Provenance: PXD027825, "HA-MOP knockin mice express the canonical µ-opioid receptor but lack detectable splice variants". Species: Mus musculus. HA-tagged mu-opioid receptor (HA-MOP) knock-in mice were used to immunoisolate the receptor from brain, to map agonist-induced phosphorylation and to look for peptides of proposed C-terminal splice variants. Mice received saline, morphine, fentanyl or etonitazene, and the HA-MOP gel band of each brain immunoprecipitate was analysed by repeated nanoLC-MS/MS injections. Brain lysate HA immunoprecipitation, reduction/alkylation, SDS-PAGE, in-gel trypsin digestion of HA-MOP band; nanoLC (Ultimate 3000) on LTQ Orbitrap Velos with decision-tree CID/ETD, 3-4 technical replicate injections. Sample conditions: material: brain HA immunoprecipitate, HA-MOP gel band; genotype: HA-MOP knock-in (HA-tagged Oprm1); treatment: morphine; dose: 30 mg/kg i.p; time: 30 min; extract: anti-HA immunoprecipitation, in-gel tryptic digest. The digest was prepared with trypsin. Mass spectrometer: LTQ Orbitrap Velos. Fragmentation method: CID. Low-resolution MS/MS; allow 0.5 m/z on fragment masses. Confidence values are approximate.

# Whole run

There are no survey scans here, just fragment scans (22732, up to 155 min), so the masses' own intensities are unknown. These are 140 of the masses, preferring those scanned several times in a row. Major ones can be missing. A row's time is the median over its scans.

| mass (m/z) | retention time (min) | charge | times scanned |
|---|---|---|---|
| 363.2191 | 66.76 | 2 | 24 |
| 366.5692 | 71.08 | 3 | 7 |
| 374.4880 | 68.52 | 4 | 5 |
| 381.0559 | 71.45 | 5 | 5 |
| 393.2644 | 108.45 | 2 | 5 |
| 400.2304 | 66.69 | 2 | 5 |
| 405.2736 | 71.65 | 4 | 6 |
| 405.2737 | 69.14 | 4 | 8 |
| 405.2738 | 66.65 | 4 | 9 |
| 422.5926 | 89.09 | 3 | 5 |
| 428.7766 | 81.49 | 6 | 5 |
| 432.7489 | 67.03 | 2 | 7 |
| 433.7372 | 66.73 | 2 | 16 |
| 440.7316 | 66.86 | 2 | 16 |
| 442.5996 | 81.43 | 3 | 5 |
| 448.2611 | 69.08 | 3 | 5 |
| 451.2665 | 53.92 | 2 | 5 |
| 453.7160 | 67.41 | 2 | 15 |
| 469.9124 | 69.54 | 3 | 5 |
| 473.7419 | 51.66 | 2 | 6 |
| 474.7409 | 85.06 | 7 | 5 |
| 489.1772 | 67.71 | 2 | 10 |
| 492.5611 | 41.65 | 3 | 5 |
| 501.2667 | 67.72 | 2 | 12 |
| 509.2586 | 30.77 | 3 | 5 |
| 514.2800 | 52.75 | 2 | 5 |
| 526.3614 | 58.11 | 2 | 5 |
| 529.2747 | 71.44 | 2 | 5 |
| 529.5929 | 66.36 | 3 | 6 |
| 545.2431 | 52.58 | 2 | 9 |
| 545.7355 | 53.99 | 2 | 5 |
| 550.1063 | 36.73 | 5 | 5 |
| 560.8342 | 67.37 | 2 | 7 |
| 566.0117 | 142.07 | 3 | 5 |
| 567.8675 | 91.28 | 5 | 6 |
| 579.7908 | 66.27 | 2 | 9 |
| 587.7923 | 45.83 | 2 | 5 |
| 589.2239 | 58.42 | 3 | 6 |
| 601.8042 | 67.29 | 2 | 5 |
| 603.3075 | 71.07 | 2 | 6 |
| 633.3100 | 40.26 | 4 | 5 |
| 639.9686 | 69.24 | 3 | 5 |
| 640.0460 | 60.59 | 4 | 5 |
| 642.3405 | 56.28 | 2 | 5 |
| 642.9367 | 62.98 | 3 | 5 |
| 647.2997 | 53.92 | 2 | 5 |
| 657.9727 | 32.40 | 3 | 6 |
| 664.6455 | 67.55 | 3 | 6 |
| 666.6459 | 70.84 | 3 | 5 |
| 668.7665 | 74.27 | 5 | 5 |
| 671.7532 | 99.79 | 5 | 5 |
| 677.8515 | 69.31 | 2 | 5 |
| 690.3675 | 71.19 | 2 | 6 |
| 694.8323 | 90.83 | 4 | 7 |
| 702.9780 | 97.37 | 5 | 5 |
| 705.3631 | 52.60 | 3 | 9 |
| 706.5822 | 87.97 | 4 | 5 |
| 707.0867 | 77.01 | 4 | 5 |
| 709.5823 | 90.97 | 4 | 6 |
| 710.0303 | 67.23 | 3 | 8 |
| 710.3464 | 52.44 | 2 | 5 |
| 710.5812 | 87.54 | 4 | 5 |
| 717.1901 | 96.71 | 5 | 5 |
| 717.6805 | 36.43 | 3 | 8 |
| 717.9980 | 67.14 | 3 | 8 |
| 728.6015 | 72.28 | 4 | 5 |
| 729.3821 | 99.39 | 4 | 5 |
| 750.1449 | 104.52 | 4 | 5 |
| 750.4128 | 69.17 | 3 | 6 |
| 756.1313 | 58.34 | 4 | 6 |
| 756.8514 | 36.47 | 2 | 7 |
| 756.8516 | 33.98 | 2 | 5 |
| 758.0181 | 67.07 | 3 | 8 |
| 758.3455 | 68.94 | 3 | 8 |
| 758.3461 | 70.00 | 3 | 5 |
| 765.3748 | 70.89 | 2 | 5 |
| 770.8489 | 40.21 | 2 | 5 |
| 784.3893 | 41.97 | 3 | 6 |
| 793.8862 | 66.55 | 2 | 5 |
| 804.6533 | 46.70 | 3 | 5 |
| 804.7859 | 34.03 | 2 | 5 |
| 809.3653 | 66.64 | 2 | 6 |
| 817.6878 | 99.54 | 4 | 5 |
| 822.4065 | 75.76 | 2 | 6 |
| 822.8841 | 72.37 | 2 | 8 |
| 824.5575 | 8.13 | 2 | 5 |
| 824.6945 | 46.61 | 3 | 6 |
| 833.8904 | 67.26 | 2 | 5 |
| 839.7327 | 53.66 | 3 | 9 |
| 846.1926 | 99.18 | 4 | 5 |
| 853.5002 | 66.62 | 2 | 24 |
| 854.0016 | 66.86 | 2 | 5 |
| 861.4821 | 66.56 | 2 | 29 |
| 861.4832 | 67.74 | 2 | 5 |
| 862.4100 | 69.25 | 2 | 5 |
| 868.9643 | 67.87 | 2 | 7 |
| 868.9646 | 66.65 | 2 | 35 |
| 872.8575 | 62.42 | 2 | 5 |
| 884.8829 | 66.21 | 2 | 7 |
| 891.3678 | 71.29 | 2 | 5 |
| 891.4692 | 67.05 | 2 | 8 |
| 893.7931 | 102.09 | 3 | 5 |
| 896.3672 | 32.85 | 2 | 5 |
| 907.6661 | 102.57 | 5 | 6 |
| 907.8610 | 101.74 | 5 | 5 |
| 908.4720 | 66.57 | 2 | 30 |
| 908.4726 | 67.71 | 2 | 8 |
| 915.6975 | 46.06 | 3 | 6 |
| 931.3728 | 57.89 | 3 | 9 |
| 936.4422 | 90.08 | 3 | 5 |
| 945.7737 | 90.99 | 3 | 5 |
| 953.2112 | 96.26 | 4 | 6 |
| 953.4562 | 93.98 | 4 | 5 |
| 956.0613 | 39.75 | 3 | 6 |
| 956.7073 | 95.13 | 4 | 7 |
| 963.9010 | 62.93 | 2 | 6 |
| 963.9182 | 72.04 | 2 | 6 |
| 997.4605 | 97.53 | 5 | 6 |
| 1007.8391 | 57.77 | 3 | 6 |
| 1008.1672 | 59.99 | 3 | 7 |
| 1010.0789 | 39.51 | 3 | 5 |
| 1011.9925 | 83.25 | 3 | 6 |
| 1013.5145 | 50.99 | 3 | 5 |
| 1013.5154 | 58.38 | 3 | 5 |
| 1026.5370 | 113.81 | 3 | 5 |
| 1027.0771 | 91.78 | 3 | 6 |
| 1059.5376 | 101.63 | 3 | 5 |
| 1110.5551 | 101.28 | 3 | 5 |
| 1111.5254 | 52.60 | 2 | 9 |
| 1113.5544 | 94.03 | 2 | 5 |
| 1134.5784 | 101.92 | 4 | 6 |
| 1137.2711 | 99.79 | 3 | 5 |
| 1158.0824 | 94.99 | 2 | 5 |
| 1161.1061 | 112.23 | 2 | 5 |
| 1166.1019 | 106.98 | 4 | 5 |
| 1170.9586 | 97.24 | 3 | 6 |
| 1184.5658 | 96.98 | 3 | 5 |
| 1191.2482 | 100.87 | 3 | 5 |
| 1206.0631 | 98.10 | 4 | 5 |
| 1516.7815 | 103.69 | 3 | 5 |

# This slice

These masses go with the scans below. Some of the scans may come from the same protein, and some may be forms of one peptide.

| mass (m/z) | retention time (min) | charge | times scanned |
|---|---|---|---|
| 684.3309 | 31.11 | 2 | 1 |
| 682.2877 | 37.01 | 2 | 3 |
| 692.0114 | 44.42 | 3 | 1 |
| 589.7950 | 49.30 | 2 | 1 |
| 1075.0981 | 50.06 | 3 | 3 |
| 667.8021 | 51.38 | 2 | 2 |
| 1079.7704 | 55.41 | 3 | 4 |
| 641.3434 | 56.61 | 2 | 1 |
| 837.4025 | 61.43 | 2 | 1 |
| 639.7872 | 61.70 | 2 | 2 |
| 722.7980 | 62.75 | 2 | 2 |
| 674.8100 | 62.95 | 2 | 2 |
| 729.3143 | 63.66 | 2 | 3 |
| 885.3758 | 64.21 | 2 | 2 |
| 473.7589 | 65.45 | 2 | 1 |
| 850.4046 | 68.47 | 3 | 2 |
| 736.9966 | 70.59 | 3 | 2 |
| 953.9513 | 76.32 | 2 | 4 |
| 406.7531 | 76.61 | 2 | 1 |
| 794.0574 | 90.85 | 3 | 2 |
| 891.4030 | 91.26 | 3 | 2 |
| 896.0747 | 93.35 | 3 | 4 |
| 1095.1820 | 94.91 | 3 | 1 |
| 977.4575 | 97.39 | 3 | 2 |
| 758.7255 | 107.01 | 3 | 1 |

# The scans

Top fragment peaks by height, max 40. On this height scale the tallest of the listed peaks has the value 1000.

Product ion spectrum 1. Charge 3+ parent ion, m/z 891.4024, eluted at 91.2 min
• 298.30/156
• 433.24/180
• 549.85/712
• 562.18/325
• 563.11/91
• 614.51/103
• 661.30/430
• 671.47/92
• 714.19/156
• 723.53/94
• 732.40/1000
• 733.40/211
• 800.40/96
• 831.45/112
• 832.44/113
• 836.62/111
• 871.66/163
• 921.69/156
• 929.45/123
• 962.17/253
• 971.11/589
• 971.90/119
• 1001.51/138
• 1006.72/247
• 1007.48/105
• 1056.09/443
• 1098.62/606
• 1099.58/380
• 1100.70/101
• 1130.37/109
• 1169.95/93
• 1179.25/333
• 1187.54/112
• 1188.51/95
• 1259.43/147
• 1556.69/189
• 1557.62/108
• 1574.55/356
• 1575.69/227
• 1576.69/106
Proposed peptide: TTIPEEEEEEEEEPIGVAVEEER
Estimated probability: 99%
Could also be: nothing close
Annotated peaks: 433.24 -> y3, 549.85 -> y10^2+, 562.18 -> y4, 563.11 -> y4 13C, 614.51 -> y11^2+, 661.30 -> y5, 671.47 -> b6, 723.53 -> b12^2+, 732.40 -> y6, 733.40 -> y6 13C, 800.40 -> b7, 831.45 -> y7, 836.62 -> b14^2+, 921.69 -> b16^2+, 929.45 -> b8, 962.17 -> b17-H2O^2+, 971.11 -> b17^2+, 1001.51 -> y9, 1006.72 -> b18^2+, 1056.09 -> b19^2+, 1098.62 -> y10, 1099.58 -> y10 13C, 1130.37 -> y19^2+, 1179.25 -> y20^2+, 1187.54 -> b10, 1188.51 -> b10 13C, 1556.69 -> b13-H2O, 1557.62 -> b13-H2O 13C, 1574.55 -> b13, 1575.69 -> b13 13C

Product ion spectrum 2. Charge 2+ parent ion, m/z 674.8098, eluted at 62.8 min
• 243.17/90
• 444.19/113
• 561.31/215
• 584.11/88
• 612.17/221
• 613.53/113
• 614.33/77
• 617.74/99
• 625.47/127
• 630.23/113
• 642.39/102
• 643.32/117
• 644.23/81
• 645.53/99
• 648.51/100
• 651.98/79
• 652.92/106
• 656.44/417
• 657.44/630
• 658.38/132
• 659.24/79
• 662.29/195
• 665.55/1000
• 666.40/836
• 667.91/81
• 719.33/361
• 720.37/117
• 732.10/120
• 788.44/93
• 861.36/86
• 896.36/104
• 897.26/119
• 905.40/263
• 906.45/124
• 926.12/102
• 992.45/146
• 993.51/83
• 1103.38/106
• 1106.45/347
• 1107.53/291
Proposed peptide: NQNSWGTGE[+14.0157]DVK
Estimated probability: 65%
Could also be: NQNSWGTGED[+14.0157]VK, probability 20%
Localization is not certain.
Annotated peaks, taking the likeliest candidate: 243.17 -> b2, 444.19 -> b4, 561.31 -> y5, 612.17 -> b5-H2O, 617.74 -> y11^2+, 630.23 -> b5, 662.29 -> y6, 665.55 -> p-H2O^2+, 719.33 -> y7, 720.37 -> y7 13C, 788.44 -> b7, 905.40 -> y8, 906.45 -> y8 13C, 992.45 -> y9, 993.51 -> y9 13C, 1103.38 -> b10, 1106.45 -> y10, 1107.53 -> y10 13C

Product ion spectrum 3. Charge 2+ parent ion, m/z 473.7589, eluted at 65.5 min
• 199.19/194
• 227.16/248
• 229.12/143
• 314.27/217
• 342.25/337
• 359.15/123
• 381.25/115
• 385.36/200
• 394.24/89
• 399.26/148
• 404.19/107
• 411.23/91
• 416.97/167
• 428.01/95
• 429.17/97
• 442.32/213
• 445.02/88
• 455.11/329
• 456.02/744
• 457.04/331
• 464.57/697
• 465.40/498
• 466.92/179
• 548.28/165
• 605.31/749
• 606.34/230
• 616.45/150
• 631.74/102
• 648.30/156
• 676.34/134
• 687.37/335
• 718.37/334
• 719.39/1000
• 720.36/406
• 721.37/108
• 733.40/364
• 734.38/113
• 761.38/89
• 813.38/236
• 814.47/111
Proposed peptide: EVLSEELK
Estimated probability: 55%
Could also be: something else, probability 45%
Annotated peaks: 229.12 -> b2, 314.27 -> a3, 342.25 -> b3, 411.23 -> b4-H2O, 429.17 -> b4, 464.57 -> p-H2O^2+, 605.31 -> y5, 606.34 -> y5 13C, 687.37 -> b6, 718.37 -> y6

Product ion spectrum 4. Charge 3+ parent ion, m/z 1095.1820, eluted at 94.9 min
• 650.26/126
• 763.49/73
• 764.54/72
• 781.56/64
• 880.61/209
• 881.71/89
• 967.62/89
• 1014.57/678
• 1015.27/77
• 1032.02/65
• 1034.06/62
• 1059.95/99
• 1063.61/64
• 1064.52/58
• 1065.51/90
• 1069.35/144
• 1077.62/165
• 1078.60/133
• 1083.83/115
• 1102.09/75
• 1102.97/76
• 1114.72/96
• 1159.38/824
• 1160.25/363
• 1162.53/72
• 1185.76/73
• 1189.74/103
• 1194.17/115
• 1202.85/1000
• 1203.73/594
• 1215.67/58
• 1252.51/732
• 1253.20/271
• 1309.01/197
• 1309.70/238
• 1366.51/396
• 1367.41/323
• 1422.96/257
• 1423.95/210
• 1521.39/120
Proposed peptide: ENPVLDIVSNPEQSAVEQGDSNSSFNEHLK
Estimated probability: 90%
Could also be: nothing close
Annotated peaks: 650.26 -> b6-H2O, 763.49 -> b7-H2O, 781.56 -> b7, 880.61 -> b8, 967.62 -> b9, 1014.57 -> y28^3+, 1063.61 -> b10-H2O, 1102.09 -> y20^2+, 1159.38 -> y21^2+, 1162.53 -> y10, 1202.85 -> y22^2+, 1252.51 -> y23^2+, 1309.01 -> y24^2+, 1366.51 -> y25^2+, 1422.96 -> y26^2+

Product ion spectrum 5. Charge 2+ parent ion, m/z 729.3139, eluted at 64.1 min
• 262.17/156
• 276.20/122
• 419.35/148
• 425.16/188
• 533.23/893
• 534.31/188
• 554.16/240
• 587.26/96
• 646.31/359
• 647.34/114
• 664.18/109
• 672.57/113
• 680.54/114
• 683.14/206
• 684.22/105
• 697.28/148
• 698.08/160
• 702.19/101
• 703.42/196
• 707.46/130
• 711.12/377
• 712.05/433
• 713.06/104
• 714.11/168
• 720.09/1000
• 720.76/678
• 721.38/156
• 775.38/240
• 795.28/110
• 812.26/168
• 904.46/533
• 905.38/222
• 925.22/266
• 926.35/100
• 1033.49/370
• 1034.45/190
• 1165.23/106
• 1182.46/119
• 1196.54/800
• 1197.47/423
Proposed peptide: NM[+15.9949]YEEEINE[+14.0157]TR
Estimated probability: 90%
Could also be: nothing close
Annotated peaks: 262.17 -> b2, 276.20 -> y2, 419.35 -> y3, 425.16 -> b3, 533.23 -> y4, 534.31 -> y4 13C, 554.16 -> b4, 646.31 -> y5, 647.34 -> y5 13C, 672.57 -> y10^2+, 683.14 -> b5, 684.22 -> b5 13C, 720.09 -> p-H2O^2+, 775.38 -> y6, 795.28 -> b6-NH3, 812.26 -> b6, 904.46 -> y7, 905.38 -> y7 13C, 925.22 -> b7, 926.35 -> b7 13C, 1033.49 -> y8, 1034.45 -> y8 13C, 1182.46 -> b9, 1196.54 -> y9, 1197.47 -> y9 13C

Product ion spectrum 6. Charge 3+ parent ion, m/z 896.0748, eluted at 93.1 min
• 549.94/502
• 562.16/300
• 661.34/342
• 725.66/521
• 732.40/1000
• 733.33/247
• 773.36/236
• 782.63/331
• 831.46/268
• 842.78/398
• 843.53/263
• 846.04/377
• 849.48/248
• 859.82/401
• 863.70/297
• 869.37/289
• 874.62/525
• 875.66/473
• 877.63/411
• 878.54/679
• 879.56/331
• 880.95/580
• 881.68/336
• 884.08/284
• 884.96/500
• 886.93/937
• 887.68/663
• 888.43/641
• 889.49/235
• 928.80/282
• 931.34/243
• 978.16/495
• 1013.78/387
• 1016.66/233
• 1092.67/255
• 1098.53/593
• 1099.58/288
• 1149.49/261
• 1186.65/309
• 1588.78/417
Proposed peptide: TTIPEEEEE[+14.0157]EEEEPIGVAVEEER
Estimated probability: 5%
Could also be: TTIPEEEEEE[+14.0157]EEEPIGVAVEEER, probability 5%; TTIPEEEEEEE[+14.0157]EEPIGVAVEEER, probability 5%; TTIPEEEEEEEEE[+14.0157]PIGVAVEEER, probability 5%; something else, probability 80%
Localization is not certain.
Annotated peaks, taking the likeliest candidate: 549.94 -> y10^2+, 562.16 -> y4, 661.34 -> y5, 732.40 -> y6, 733.33 -> y6 13C, 831.46 -> y7, 928.80 -> b16^2+, 978.16 -> b17^2+, 1013.78 -> b18^2+, 1098.53 -> y10, 1099.58 -> y10 13C, 1588.78 -> b13

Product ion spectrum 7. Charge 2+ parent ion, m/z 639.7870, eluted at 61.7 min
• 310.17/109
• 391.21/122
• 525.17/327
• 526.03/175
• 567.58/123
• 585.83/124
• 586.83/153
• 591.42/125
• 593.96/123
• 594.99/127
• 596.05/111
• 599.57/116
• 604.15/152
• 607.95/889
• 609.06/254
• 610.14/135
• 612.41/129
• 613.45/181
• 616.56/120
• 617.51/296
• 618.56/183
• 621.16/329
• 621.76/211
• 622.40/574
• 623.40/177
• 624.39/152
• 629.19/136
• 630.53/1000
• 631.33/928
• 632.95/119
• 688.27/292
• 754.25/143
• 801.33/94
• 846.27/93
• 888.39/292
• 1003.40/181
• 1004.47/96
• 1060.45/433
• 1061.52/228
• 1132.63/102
Proposed peptide: M[+15.9949]AGDSLYSQYK
Estimated probability: 99%
Could also be: nothing close
Annotated peaks: 310.17 -> y2, 391.21 -> b4, 525.17 -> y4, 630.53 -> p-H2O^2+, 688.27 -> y5, 754.25 -> b7, 801.33 -> y6, 888.39 -> y7, 1003.40 -> y8, 1004.47 -> y8 13C, 1060.45 -> y9, 1061.52 -> y9 13C

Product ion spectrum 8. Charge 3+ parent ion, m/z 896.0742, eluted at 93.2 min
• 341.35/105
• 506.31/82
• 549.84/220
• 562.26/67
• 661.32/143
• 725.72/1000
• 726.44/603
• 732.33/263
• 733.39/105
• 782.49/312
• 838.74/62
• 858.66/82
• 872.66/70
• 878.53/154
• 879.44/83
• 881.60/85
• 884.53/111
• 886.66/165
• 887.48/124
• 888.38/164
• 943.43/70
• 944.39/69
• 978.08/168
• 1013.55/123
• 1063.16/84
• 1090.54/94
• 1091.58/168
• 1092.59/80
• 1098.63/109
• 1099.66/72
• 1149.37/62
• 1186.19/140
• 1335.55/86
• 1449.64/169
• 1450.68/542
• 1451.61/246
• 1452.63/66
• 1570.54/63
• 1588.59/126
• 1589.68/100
Proposed peptide: not identified

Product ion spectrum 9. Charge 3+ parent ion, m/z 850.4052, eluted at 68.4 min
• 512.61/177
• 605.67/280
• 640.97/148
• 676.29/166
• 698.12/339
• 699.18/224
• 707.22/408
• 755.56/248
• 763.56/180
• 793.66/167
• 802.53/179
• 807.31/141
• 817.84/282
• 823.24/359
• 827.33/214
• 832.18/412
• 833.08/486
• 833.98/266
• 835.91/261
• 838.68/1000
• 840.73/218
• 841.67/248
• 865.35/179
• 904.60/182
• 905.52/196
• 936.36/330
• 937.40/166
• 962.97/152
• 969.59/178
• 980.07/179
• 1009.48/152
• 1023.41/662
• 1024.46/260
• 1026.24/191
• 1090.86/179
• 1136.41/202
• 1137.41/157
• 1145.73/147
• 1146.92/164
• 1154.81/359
Proposed peptide: QLQELEDKQN[+0.9840]ADISAM[+15.9949]QDTINK
Estimated probability: 50%
Could also be: QLQELEDKQ[+0.9840]NADISAM[+15.9949]QDTINK, probability 25%; something else, probability 25%
Localization is not certain.
Annotated peaks, taking the likeliest candidate: 707.22 -> b12^2+, 807.31 -> b14^2+, 865.35 -> y7, 936.36 -> y8, 937.40 -> y8 13C, 969.59 -> y17^2+, 1023.41 -> y9, 1024.46 -> y9 13C, 1026.24 -> y18^2+, 1090.86 -> y19^2+, 1136.41 -> y10, 1137.41 -> y10 13C, 1154.81 -> y20^2+

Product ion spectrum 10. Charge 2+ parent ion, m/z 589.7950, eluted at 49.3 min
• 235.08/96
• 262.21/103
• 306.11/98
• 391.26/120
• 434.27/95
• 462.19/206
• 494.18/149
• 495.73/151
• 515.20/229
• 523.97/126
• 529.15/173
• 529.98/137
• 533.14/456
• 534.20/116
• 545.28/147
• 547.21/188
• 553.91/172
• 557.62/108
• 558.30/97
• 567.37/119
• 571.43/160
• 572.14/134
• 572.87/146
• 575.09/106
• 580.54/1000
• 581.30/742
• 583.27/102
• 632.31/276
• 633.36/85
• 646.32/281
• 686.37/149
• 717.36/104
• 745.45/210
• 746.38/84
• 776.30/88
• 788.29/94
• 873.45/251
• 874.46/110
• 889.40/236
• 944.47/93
Proposed peptide: M[+15.9949]SAQLVAAESR
Estimated probability: 99%
Could also be: nothing close
Annotated peaks: 235.08 -> b2, 262.21 -> y2, 306.11 -> b3, 391.26 -> y3, 434.27 -> b4, 462.19 -> y4, 515.20 -> y5-H2O, 529.15 -> b5-H2O, 533.14 -> y5, 534.20 -> y5 13C, 547.21 -> b5, 580.54 -> p-H2O^2+, 632.31 -> y6, 633.36 -> y6 13C, 646.32 -> b6, 717.36 -> b7, 745.45 -> y7, 746.38 -> y7 13C, 788.29 -> b8, 873.45 -> y8, 874.46 -> y8 13C, 889.40 -> a9, 944.47 -> y9

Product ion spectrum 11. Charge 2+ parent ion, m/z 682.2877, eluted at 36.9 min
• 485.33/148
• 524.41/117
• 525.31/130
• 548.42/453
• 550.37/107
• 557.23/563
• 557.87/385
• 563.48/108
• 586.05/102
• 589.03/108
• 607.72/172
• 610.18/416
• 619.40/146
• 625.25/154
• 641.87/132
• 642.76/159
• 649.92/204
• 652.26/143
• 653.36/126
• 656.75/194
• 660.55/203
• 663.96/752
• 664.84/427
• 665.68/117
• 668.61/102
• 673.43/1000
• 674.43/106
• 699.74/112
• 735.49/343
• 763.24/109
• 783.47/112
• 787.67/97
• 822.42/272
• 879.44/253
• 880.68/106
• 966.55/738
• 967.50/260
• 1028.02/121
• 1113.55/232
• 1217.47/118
Proposed peptide: SYM[+15.9949]SGSGDSSLEK
Estimated probability: 99%
Could also be: nothing close
Annotated peaks: 485.33 -> b4, 548.42 -> y11-H2O^2+, 557.23 -> y11^2+, 563.48 -> y5, 673.43 -> p-H2O^2+, 735.49 -> y7, 822.42 -> y8, 879.44 -> y9, 966.55 -> y10, 967.50 -> y10 13C, 1113.55 -> y11, 1217.47 -> b12

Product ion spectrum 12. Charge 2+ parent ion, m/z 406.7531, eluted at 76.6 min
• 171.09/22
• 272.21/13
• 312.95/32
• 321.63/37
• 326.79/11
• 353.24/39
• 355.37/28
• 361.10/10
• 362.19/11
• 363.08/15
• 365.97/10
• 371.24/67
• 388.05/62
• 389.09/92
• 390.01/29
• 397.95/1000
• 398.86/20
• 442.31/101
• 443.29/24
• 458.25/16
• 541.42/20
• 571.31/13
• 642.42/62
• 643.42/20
Proposed peptide: [+42.0106]-KALSPVR
Estimated probability: 90%
Could also be: nothing close
Annotated peaks: 171.09 -> b1, 321.63 -> y6^2+, 353.24 -> y3-H2O, 355.37 -> b3, 371.24 -> y3, 397.95 -> p-H2O^2+, 442.31 -> b4, 443.29 -> b4 13C, 642.42 -> y6, 643.42 -> y6 13C

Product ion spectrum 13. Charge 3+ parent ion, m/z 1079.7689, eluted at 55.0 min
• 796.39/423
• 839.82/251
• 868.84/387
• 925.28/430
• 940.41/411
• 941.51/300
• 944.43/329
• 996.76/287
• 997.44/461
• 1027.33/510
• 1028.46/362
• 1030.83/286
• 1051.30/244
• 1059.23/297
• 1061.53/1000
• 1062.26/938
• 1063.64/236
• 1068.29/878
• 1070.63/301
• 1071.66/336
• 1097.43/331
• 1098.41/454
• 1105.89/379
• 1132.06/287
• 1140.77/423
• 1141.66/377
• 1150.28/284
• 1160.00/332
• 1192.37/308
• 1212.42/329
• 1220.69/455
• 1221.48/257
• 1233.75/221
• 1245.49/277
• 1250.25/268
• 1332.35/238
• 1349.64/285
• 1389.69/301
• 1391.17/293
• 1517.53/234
Proposed peptide: GGSGGSHGGGSGFGGESGGSYGGGE[+14.0157]EASGSGGGYGGGSGK
Estimated probability: 15%
Could also be: GGSGGSHGGGSGFGGESGGSYGGGEE[+14.0157]ASGSGGGYGGGSGK, probability 15%; something else, probability 70%
Localization is not certain.
Annotated peaks, taking the likeliest candidate: 796.39 -> y10, 839.82 -> b21-H2O^2+, 925.28 -> y22^2+ or b24-H2O^2+, 940.41 -> y12, 941.51 -> y12 13C, 996.76 -> y24^2+ or b25-H2O^2+, 1027.33 -> y13, 1028.46 -> y13 13C, 1059.23 -> b14, 1061.53 -> y25^2+, 1070.63 -> b26^2+, 1098.41 -> y14, 1105.89 -> b27^2+, 1192.37 -> y28^2+, 1220.69 -> y29^2+, 1245.49 -> b16, 1250.25 -> b31^2+, 1332.35 -> b17, 1349.64 -> y33^2+, 1389.69 -> b18, 1517.53 -> b38^2+

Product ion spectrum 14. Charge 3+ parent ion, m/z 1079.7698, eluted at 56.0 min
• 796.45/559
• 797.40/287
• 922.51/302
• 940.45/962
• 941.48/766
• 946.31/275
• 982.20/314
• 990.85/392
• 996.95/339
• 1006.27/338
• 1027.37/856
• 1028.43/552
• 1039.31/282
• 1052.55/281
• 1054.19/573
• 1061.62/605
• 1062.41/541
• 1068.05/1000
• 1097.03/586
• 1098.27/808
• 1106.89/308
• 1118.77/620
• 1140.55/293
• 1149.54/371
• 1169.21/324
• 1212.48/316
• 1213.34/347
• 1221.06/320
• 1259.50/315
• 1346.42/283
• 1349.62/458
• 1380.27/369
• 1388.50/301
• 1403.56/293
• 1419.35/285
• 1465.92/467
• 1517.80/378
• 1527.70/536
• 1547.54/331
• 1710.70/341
Proposed peptide: GGSGGSHGGGSGFGGE[+14.0157]SGGSYGGGEEASGSGGGYGGGSGK
Estimated probability: 30%
Could also be: something else, probability 70%
Annotated peaks: 796.45 -> y10, 797.40 -> y10 13C, 940.45 -> y12, 946.31 -> y23^2+, 1006.27 -> b25^2+, 1027.37 -> y13, 1028.43 -> y13 13C, 1052.55 -> y25-H2O^2+, 1061.62 -> y25^2+, 1098.27 -> y14, 1118.77 -> y27^2+, 1140.55 -> b28-H2O^2+, 1149.54 -> b28^2+, 1259.50 -> b16, 1346.42 -> b17, 1349.62 -> y33^2+, 1388.50 -> b34^2+, 1403.56 -> b18, 1517.80 -> b38^2+, 1527.70 -> y19, 1547.54 -> b20, 1710.70 -> b21

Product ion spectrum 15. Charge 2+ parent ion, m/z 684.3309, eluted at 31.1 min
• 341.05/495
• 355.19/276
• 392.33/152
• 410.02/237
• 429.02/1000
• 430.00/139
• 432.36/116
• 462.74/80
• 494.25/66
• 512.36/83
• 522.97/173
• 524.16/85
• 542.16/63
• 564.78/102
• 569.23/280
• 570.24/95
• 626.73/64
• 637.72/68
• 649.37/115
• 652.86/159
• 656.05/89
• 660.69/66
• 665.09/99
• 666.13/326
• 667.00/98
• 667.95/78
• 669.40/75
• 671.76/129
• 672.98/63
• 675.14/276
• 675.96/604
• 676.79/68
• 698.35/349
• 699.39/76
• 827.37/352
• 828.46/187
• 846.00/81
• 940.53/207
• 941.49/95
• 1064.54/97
Proposed peptide: [-17.0265]-QQSTLEEHKER
Estimated probability: 99%
Could also be: nothing close
Annotated peaks: 432.36 -> y3, 564.78 -> y9^2+, 569.23 -> y4, 570.24 -> y4 13C, 675.14 -> p-H2O^2+, 698.35 -> y5, 699.39 -> y5 13C, 827.37 -> y6, 828.46 -> y6 13C, 940.53 -> y7, 941.49 -> y7 13C, 1064.54 -> b9

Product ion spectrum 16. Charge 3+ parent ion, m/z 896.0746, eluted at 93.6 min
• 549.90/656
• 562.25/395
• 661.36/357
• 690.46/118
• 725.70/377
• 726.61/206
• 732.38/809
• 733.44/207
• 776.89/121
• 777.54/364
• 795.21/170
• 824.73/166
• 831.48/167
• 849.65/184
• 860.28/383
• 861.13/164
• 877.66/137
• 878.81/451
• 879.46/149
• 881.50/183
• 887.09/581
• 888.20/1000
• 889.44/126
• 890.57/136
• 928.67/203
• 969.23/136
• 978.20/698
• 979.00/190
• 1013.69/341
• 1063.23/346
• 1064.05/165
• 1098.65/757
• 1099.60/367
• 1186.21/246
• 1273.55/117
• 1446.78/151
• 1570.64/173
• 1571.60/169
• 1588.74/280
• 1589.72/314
Proposed peptide: TTIPEEEEE[+14.0157]EEEEPIGVAVEEER
Estimated probability: 5%
Could also be: TTIPEEEEEE[+14.0157]EEEPIGVAVEEER, probability 5%; TTIPEEEEEEEE[+14.0157]EPIGVAVEEER, probability 5%; TTIPEEEEEEEEE[+14.0157]PIGVAVEEER, probability 5%; something else, probability 80%
Localization is not certain.
Annotated peaks, taking the likeliest candidate: 549.90 -> y10^2+, 562.25 -> y4, 661.36 -> y5, 732.38 -> y6, 733.44 -> y6 13C, 795.21 -> b13^2+, 831.48 -> y7, 879.46 -> y15^2+, 928.67 -> b16^2+, 969.23 -> b17-H2O^2+, 978.20 -> b17^2+, 1013.69 -> b18^2+, 1063.23 -> b19^2+, 1098.65 -> y10, 1099.60 -> y10 13C, 1186.21 -> y20^2+, 1570.64 -> b13-H2O, 1571.60 -> b13-H2O 13C, 1588.74 -> b13, 1589.72 -> b13 13C

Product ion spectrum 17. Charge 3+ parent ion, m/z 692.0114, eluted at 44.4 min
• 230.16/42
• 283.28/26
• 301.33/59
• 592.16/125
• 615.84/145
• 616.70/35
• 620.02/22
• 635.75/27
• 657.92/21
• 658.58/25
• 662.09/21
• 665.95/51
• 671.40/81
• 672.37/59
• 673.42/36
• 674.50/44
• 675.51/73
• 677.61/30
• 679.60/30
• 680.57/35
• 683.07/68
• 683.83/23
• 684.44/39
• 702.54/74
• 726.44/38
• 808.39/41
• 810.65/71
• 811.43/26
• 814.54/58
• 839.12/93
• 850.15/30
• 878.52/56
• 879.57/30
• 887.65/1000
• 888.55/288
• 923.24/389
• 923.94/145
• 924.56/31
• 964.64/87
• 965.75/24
Proposed peptide: TKAPGPGPEGSSSLHPNPTDK
Estimated probability: 99%
Could also be: nothing close
Annotated peaks: 230.16 -> b2, 283.28 -> b3-H2O, 301.33 -> b3, 592.16 -> y11^2+ or y18^3+, 615.84 -> y19^3+, 671.40 -> y6, 702.54 -> b15^2+, 808.39 -> y7, 810.65 -> y16^2+, 839.12 -> y17^2+, 887.65 -> y18^2+, 923.24 -> y19^2+, 964.64 -> b20^2+

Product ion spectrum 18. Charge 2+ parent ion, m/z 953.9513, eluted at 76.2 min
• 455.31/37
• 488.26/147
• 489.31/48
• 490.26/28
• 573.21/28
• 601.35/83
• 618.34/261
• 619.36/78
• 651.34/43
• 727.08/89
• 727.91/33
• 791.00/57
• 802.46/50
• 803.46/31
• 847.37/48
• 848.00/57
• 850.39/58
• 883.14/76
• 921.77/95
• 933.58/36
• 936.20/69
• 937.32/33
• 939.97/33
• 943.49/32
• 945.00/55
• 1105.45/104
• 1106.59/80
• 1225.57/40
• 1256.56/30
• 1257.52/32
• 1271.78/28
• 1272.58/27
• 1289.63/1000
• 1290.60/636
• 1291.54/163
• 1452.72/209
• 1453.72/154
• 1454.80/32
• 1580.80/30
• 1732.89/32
Proposed peptide: AAALQYPSPSAAQDM[+15.9949]VDR
Estimated probability: 99%
Could also be: nothing close
Annotated peaks: 455.31 -> b5, 601.35 -> b6-NH3, 618.34 -> b6, 619.36 -> b6 13C, 651.34 -> y5, 727.08 -> y13^2+, 791.00 -> y14^2+, 802.46 -> b8, 803.46 -> b8 13C, 847.37 -> y15^2+, 850.39 -> y7, 883.14 -> y16^2+, 945.00 -> p-H2O^2+, 1105.45 -> y10, 1106.59 -> y10 13C, 1256.56 -> b13, 1289.63 -> y12, 1290.60 -> y12 13C, 1452.72 -> y13, 1453.72 -> y13 13C, 1580.80 -> y14, 1732.89 -> b17

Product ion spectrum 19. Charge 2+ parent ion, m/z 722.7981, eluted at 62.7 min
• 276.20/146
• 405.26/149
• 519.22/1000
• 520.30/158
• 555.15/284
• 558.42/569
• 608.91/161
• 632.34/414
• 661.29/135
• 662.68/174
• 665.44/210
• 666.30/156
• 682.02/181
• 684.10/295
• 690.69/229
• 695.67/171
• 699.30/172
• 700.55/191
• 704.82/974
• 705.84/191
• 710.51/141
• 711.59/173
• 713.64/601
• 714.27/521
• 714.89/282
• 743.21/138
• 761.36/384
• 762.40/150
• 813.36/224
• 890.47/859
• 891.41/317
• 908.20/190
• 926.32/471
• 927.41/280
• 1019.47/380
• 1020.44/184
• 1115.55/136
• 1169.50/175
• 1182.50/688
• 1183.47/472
Proposed peptide: N[+0.9840]M[+15.9949]YEEEINETR
Estimated probability: 99%
Could also be: nothing close
Annotated peaks: 276.20 -> y2, 405.26 -> y3, 519.22 -> y4, 520.30 -> y4 13C, 555.15 -> b4, 632.34 -> y5, 665.44 -> y10^2+, 684.10 -> b5, 713.64 -> p-H2O^2+, 761.36 -> y6, 762.40 -> y6 13C, 813.36 -> b6, 890.47 -> y7, 891.41 -> y7 13C, 926.32 -> b7, 927.41 -> b7 13C, 1019.47 -> y8, 1020.44 -> y8 13C, 1169.50 -> b9, 1182.50 -> y9, 1183.47 -> y9 13C

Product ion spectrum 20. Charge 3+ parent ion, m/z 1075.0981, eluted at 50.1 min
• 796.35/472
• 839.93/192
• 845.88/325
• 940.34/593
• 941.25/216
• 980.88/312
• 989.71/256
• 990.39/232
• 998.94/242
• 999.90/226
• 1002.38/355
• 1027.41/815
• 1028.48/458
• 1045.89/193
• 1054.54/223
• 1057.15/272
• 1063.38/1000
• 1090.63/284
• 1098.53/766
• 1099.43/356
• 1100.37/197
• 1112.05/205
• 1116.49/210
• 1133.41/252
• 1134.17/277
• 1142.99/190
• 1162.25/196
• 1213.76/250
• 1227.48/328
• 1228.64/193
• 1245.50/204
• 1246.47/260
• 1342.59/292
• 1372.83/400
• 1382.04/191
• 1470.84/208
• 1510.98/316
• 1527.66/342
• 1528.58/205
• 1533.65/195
Proposed peptide: GGSGGSHGGGSGFGGESGGSYGGGEEASGSGGGYGGGSGK
Estimated probability: 90%
Could also be: nothing close
Annotated peaks: 796.35 -> y10, 839.93 -> b21-H2O^2+, 845.88 -> y20^2+, 940.34 -> y12, 941.25 -> y12 13C, 998.94 -> b25^2+, 1002.38 -> b13, 1027.41 -> y13, 1028.48 -> y13 13C, 1054.54 -> y25^2+ or b26-H2O^2+, 1063.38 -> b26^2+, 1098.53 -> y14, 1099.43 -> y14 13C, 1116.49 -> b15, 1133.41 -> b28-H2O^2+, 1213.76 -> y29^2+, 1227.48 -> y15, 1228.64 -> y15 13C, 1245.50 -> b16, 1342.59 -> y33^2+, 1510.98 -> b38^2+, 1527.66 -> y19, 1528.58 -> y19 13C, 1533.65 -> b20

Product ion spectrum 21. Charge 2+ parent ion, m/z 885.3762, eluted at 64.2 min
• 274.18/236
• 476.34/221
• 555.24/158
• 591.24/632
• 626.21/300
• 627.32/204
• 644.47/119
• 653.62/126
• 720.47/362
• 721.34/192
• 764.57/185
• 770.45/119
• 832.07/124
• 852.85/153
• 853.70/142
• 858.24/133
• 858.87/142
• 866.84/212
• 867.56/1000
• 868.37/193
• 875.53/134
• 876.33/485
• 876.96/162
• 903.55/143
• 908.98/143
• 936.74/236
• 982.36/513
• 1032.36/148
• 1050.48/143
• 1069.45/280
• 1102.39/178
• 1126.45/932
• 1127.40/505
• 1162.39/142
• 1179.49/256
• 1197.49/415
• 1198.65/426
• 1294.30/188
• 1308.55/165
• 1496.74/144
Proposed peptide: ELSDQAGSDFEN[+0.9840]SDVR
Estimated probability: 98%
Could also be: nothing close
Annotated peaks: 274.18 -> y2, 476.34 -> y4, 555.24 -> b5-H2O, 591.24 -> y5, 626.21 -> b6-H2O, 644.47 -> b6, 720.47 -> y6, 721.34 -> y6 13C, 764.57 -> y14^2+, 867.56 -> y7, 868.37 -> y7 13C, 876.33 -> p-H2O^2+, 982.36 -> y8, 1032.36 -> b10-H2O, 1050.48 -> b10, 1069.45 -> y9, 1126.45 -> y10, 1127.40 -> y10 13C, 1162.39 -> b11-NH3, 1179.49 -> b11, 1197.49 -> y11, 1308.55 -> y12-NH3

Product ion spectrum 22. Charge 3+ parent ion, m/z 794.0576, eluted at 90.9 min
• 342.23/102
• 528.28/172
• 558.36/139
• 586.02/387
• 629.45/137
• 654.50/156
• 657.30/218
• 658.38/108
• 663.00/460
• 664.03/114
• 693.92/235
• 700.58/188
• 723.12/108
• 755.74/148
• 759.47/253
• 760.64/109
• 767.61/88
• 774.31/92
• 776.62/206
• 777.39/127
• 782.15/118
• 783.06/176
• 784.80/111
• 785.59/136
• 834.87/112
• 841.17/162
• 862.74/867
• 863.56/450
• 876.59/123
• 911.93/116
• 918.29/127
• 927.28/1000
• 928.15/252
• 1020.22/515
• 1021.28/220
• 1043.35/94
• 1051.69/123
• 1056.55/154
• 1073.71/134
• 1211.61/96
Proposed peptide: DPEWEGGREPGPPLYAAPSNLK
Estimated probability: 99%
Could also be: nothing close
Annotated peaks: 342.23 -> b3, 528.28 -> b4, 558.36 -> y5, 586.02 -> y11^2+, 629.45 -> y6, 654.50 -> b12^2+, 657.30 -> b5, 658.38 -> b5 13C, 663.00 -> y13^2+, 693.92 -> b13-H2O^2+, 700.58 -> y7, 759.47 -> b14^2+, 841.17 -> b15^2+, 862.74 -> y17^2+, 863.56 -> y8, 876.59 -> b16^2+, 911.93 -> b17^2+, 927.28 -> y18^2+, 1020.22 -> y19^2+, 1056.55 -> b9, 1073.71 -> y10

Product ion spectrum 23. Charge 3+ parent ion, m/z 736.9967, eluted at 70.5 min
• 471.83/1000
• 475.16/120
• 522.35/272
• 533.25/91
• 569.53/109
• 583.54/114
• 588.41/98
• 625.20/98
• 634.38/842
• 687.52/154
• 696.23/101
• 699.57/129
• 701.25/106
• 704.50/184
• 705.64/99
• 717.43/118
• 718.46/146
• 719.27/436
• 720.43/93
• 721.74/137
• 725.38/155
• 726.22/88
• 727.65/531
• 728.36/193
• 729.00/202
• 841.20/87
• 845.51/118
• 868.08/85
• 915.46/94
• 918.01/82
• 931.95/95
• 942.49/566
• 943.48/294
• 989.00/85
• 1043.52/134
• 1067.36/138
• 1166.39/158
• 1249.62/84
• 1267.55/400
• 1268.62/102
Proposed peptide: ITAEDC[+57.0215]TM[+15.9949]EVTPGAEIQDGR
Estimated probability: 90%
Could also be: nothing close
Annotated peaks: 471.83 -> y9^2+, 475.16 -> y4, 522.35 -> y10^2+, 588.41 -> y5, 634.38 -> b11^2+, 717.43 -> y6, 845.51 -> y8, 868.08 -> b16^2+, 931.95 -> b17^2+, 942.49 -> y9, 943.48 -> y9 13C, 1043.52 -> y10, 1067.36 -> b9, 1166.39 -> b10, 1267.55 -> b11, 1268.62 -> b11 13C

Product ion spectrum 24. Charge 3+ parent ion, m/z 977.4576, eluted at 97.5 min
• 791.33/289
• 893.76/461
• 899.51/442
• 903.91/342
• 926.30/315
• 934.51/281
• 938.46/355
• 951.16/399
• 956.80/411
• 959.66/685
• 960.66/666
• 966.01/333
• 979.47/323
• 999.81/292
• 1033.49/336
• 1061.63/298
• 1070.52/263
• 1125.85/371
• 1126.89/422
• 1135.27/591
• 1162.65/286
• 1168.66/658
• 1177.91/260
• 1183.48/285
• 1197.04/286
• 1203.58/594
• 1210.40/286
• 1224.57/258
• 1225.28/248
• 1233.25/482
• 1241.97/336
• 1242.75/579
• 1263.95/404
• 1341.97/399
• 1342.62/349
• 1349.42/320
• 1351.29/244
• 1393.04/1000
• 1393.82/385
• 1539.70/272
Proposed peptide: SFPAYYTSHVQEEQTEVE[+14.0157]ETIEATK
Estimated probability: 35%
Could also be: something else, probability 65%
Annotated peaks: 791.33 -> y7, 899.51 -> y23^3+ or b8-H2O, 934.51 -> y8, 1033.49 -> y9, 1061.63 -> b18-H2O^2+, 1070.52 -> b18^2+, 1135.27 -> b19^2+, 1162.65 -> y10, 1183.48 -> y20^2+, 1241.97 -> b21^2+, 1341.97 -> b23^2+, 1393.04 -> b24^2+, 1539.70 -> b13

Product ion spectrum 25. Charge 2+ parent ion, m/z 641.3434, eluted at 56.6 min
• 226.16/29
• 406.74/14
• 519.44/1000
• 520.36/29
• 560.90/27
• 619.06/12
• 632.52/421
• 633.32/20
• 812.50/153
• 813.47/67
Proposed peptide: EDPKPQEGLLR
Estimated probability: 60%
Could also be: something else, probability 40%
Annotated peaks: 519.44 -> y9^2+, 632.52 -> p-H2O^2+, 812.50 -> y7, 813.47 -> y7 13C

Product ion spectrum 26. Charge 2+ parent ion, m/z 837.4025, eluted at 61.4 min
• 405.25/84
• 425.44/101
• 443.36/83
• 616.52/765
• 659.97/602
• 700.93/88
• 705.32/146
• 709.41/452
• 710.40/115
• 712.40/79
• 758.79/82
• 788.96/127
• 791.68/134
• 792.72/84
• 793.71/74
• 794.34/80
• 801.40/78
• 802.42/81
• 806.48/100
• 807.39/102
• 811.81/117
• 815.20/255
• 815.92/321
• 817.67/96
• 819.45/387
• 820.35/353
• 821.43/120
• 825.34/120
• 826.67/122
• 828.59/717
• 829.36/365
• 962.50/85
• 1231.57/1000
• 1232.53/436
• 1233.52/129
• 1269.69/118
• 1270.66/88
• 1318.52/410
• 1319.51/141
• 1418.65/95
Proposed peptide: LE[+14.0157]VSPGDEQSNVETR
Estimated probability: 40%
Could also be: something else, probability 60%
Annotated peaks: 405.25 -> y3, 443.36 -> b4, 616.52 -> y11^2+, 659.97 -> y12^2+, 705.32 -> y6, 709.41 -> y13^2+, 712.40 -> b7, 828.59 -> p-H2O^2+, 962.50 -> y8, 1231.57 -> y11, 1232.53 -> y11 13C, 1269.69 -> b12, 1270.66 -> b12 13C, 1318.52 -> y12, 1319.51 -> y12 13C

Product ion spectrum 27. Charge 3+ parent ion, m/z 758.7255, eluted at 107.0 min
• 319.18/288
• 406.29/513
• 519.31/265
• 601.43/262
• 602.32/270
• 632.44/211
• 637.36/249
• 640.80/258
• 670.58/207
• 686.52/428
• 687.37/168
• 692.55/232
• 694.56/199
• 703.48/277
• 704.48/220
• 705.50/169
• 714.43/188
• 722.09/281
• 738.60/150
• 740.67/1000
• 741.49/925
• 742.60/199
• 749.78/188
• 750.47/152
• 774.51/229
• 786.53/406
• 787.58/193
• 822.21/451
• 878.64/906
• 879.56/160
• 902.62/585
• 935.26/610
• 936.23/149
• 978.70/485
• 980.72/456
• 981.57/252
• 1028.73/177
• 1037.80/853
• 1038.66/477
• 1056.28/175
Proposed peptide: SINPDE[+14.0157]AVAYGAAVQAAILSGDK
Estimated probability: 65%
Could also be: SINPD[+14.0157]EAVAYGAAVQAAILSGDK, probability 20%; something else, probability 15%
Localization is not certain.
Annotated peaks, taking the likeliest candidate: 319.18 -> y3, 406.29 -> y4, 519.31 -> y5, 632.44 -> y6, 637.36 -> b13^2+, 703.48 -> y7, 774.51 -> y8, 786.53 -> b16^2+, 822.21 -> b17^2+, 878.64 -> b18^2+, 902.62 -> y9, 935.26 -> b19^2+, 978.70 -> b20^2+, 980.72 -> y20^2+, 1028.73 -> y21-H2O^2+, 1037.80 -> y21^2+

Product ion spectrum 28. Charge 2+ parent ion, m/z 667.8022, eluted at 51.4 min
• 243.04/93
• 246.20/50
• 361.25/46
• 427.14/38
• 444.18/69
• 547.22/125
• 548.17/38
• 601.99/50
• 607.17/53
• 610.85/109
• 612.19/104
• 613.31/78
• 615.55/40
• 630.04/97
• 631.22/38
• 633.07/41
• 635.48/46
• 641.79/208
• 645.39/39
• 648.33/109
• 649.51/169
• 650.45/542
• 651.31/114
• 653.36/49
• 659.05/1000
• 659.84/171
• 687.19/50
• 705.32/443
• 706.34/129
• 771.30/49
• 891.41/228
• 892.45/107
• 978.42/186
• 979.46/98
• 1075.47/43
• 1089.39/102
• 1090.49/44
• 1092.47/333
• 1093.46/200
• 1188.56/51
Proposed peptide: NQNSWGTGEDVK
Estimated probability: 99%
Could also be: nothing close
Annotated peaks: 243.04 -> b2, 246.20 -> y2, 361.25 -> y3, 427.14 -> b4-NH3, 444.18 -> b4, 547.22 -> y5, 548.17 -> y5 13C, 610.85 -> y11^2+, 612.19 -> b5-H2O, 630.04 -> b5, 648.33 -> y6, 659.05 -> p-H2O^2+, 687.19 -> b6, 705.32 -> y7, 706.34 -> y7 13C, 771.30 -> b7-NH3, 891.41 -> y8, 892.45 -> y8 13C, 978.42 -> y9, 979.46 -> y9 13C, 1075.47 -> y10-NH3, 1089.39 -> b10, 1090.49 -> b10 13C, 1092.47 -> y10, 1093.46 -> y10 13C, 1188.56 -> b11

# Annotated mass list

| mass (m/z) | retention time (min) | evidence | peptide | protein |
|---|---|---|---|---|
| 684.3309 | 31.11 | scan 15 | [-17.0265]-QQSTLEEHKER | Ikzf4 |
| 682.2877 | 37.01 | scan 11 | SYM[+15.9949]SGSGDSSLEK | a variant or close relative of Ikzf4 |
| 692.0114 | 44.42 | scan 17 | TKAPGPGPEGSSSLHPNPTDK | Bcar1 |
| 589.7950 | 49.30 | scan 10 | M[+15.9949]SAQLVAAESR | Cttnbp2 |
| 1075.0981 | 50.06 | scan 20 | GGSGGSHGGGSGFGGESGGSYGGGEEASGSGGGYGGGSGK | KRT9 of Homo sapiens (or a close relative), a contaminant |
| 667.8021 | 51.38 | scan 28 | NQNSWGTGEDVK | Lmnb1 |
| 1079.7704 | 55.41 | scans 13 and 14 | GGSGGSHGGGSGFGGE[+14.0157]SGGSYGGGEEASGSGGGYGGGSGK (only a guess) | KRT9 of Homo sapiens (or a close relative), a contaminant, if the peptide is right |
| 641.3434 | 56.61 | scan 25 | EDPKPQEGLLR (uncertain) | Ikzf4, if the peptide is right |
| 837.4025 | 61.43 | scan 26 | LE[+14.0157]VSPGDEQSNVETR (only a guess) | Gnl3, if the peptide is right |
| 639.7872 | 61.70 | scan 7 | M[+15.9949]AGDSLYSQYK | a variant or close relative of Ablim2 |
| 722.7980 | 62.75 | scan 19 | N[+0.9840]M[+15.9949]YEEEINETR | Lmnb1 |
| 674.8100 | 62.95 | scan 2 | NQNSWGTGE[+14.0157]DVK (site uncertain) | Lmnb1 |
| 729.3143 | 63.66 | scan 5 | NM[+15.9949]YEEEINE[+14.0157]TR | Lmnb1 |
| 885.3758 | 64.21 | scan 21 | ELSDQAGSDFEN[+0.9840]SDVR | Hspa12a |
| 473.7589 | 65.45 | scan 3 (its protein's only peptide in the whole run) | EVLSEELK (uncertain) | Nin, if the peptide is right (rests on one peptide) |
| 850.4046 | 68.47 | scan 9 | QLQELEDKQN[+0.9840]ADISAM[+15.9949]QDTINK (uncertain) | Nefl, if the peptide is right |
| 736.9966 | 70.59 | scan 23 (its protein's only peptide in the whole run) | ITAEDC[+57.0215]TM[+15.9949]EVTPGAEIQDGR | Fip1l1 (or a close relative) (rests on one peptide) |
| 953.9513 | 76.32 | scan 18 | AAALQYPSPSAAQDM[+15.9949]VDR | Bcar1 |
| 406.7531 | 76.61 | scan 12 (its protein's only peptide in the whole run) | [+42.0106]-KALSPVR | Id3 (or a close relative) (rests on one peptide) |
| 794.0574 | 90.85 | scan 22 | DPEWEGGREPGPPLYAAPSNLK | Efs |
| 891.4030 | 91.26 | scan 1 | TTIPEEEEEEEEEPIGVAVEEER | Lmnb1 |
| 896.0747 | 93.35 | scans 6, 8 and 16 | TTIPEEEEE[+14.0157]EEEEPIGVAVEEER (only a guess) | Lmnb1, if the peptide is right |
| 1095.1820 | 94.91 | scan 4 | ENPVLDIVSNPEQSAVEQGDSNSSFNEHLK | Tp53bp1 |
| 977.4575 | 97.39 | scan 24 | SFPAYYTSHVQEEQTEVE[+14.0157]ETIEATK (only a guess) | Nefl, if the peptide is right |
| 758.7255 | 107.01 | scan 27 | SINPDE[+14.0157]AVAYGAAVQAAILSGDK (site uncertain) | Hspa8 |

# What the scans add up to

- Scans 1, 2, 5, 19 and 28: 3 peptides of Lamin-B1 (Lmnb1, P14733). These scans cover residues 211-221, 518-529 and 549-571 of its 588 residues. Scans 6 and 16 may belong here too.
- Scans 11 and 15: 2 peptides of Zinc finger protein Eos (Ikzf4, Q8C208) or of its close relatives. Scan 25 may belong here too.
- Scans 17 and 18: 2 peptides of Breast cancer anti-estrogen resistance protein 1 (Bcar1, Q61140). These scans cover residues 612-632 and 836-853 of its 874 residues.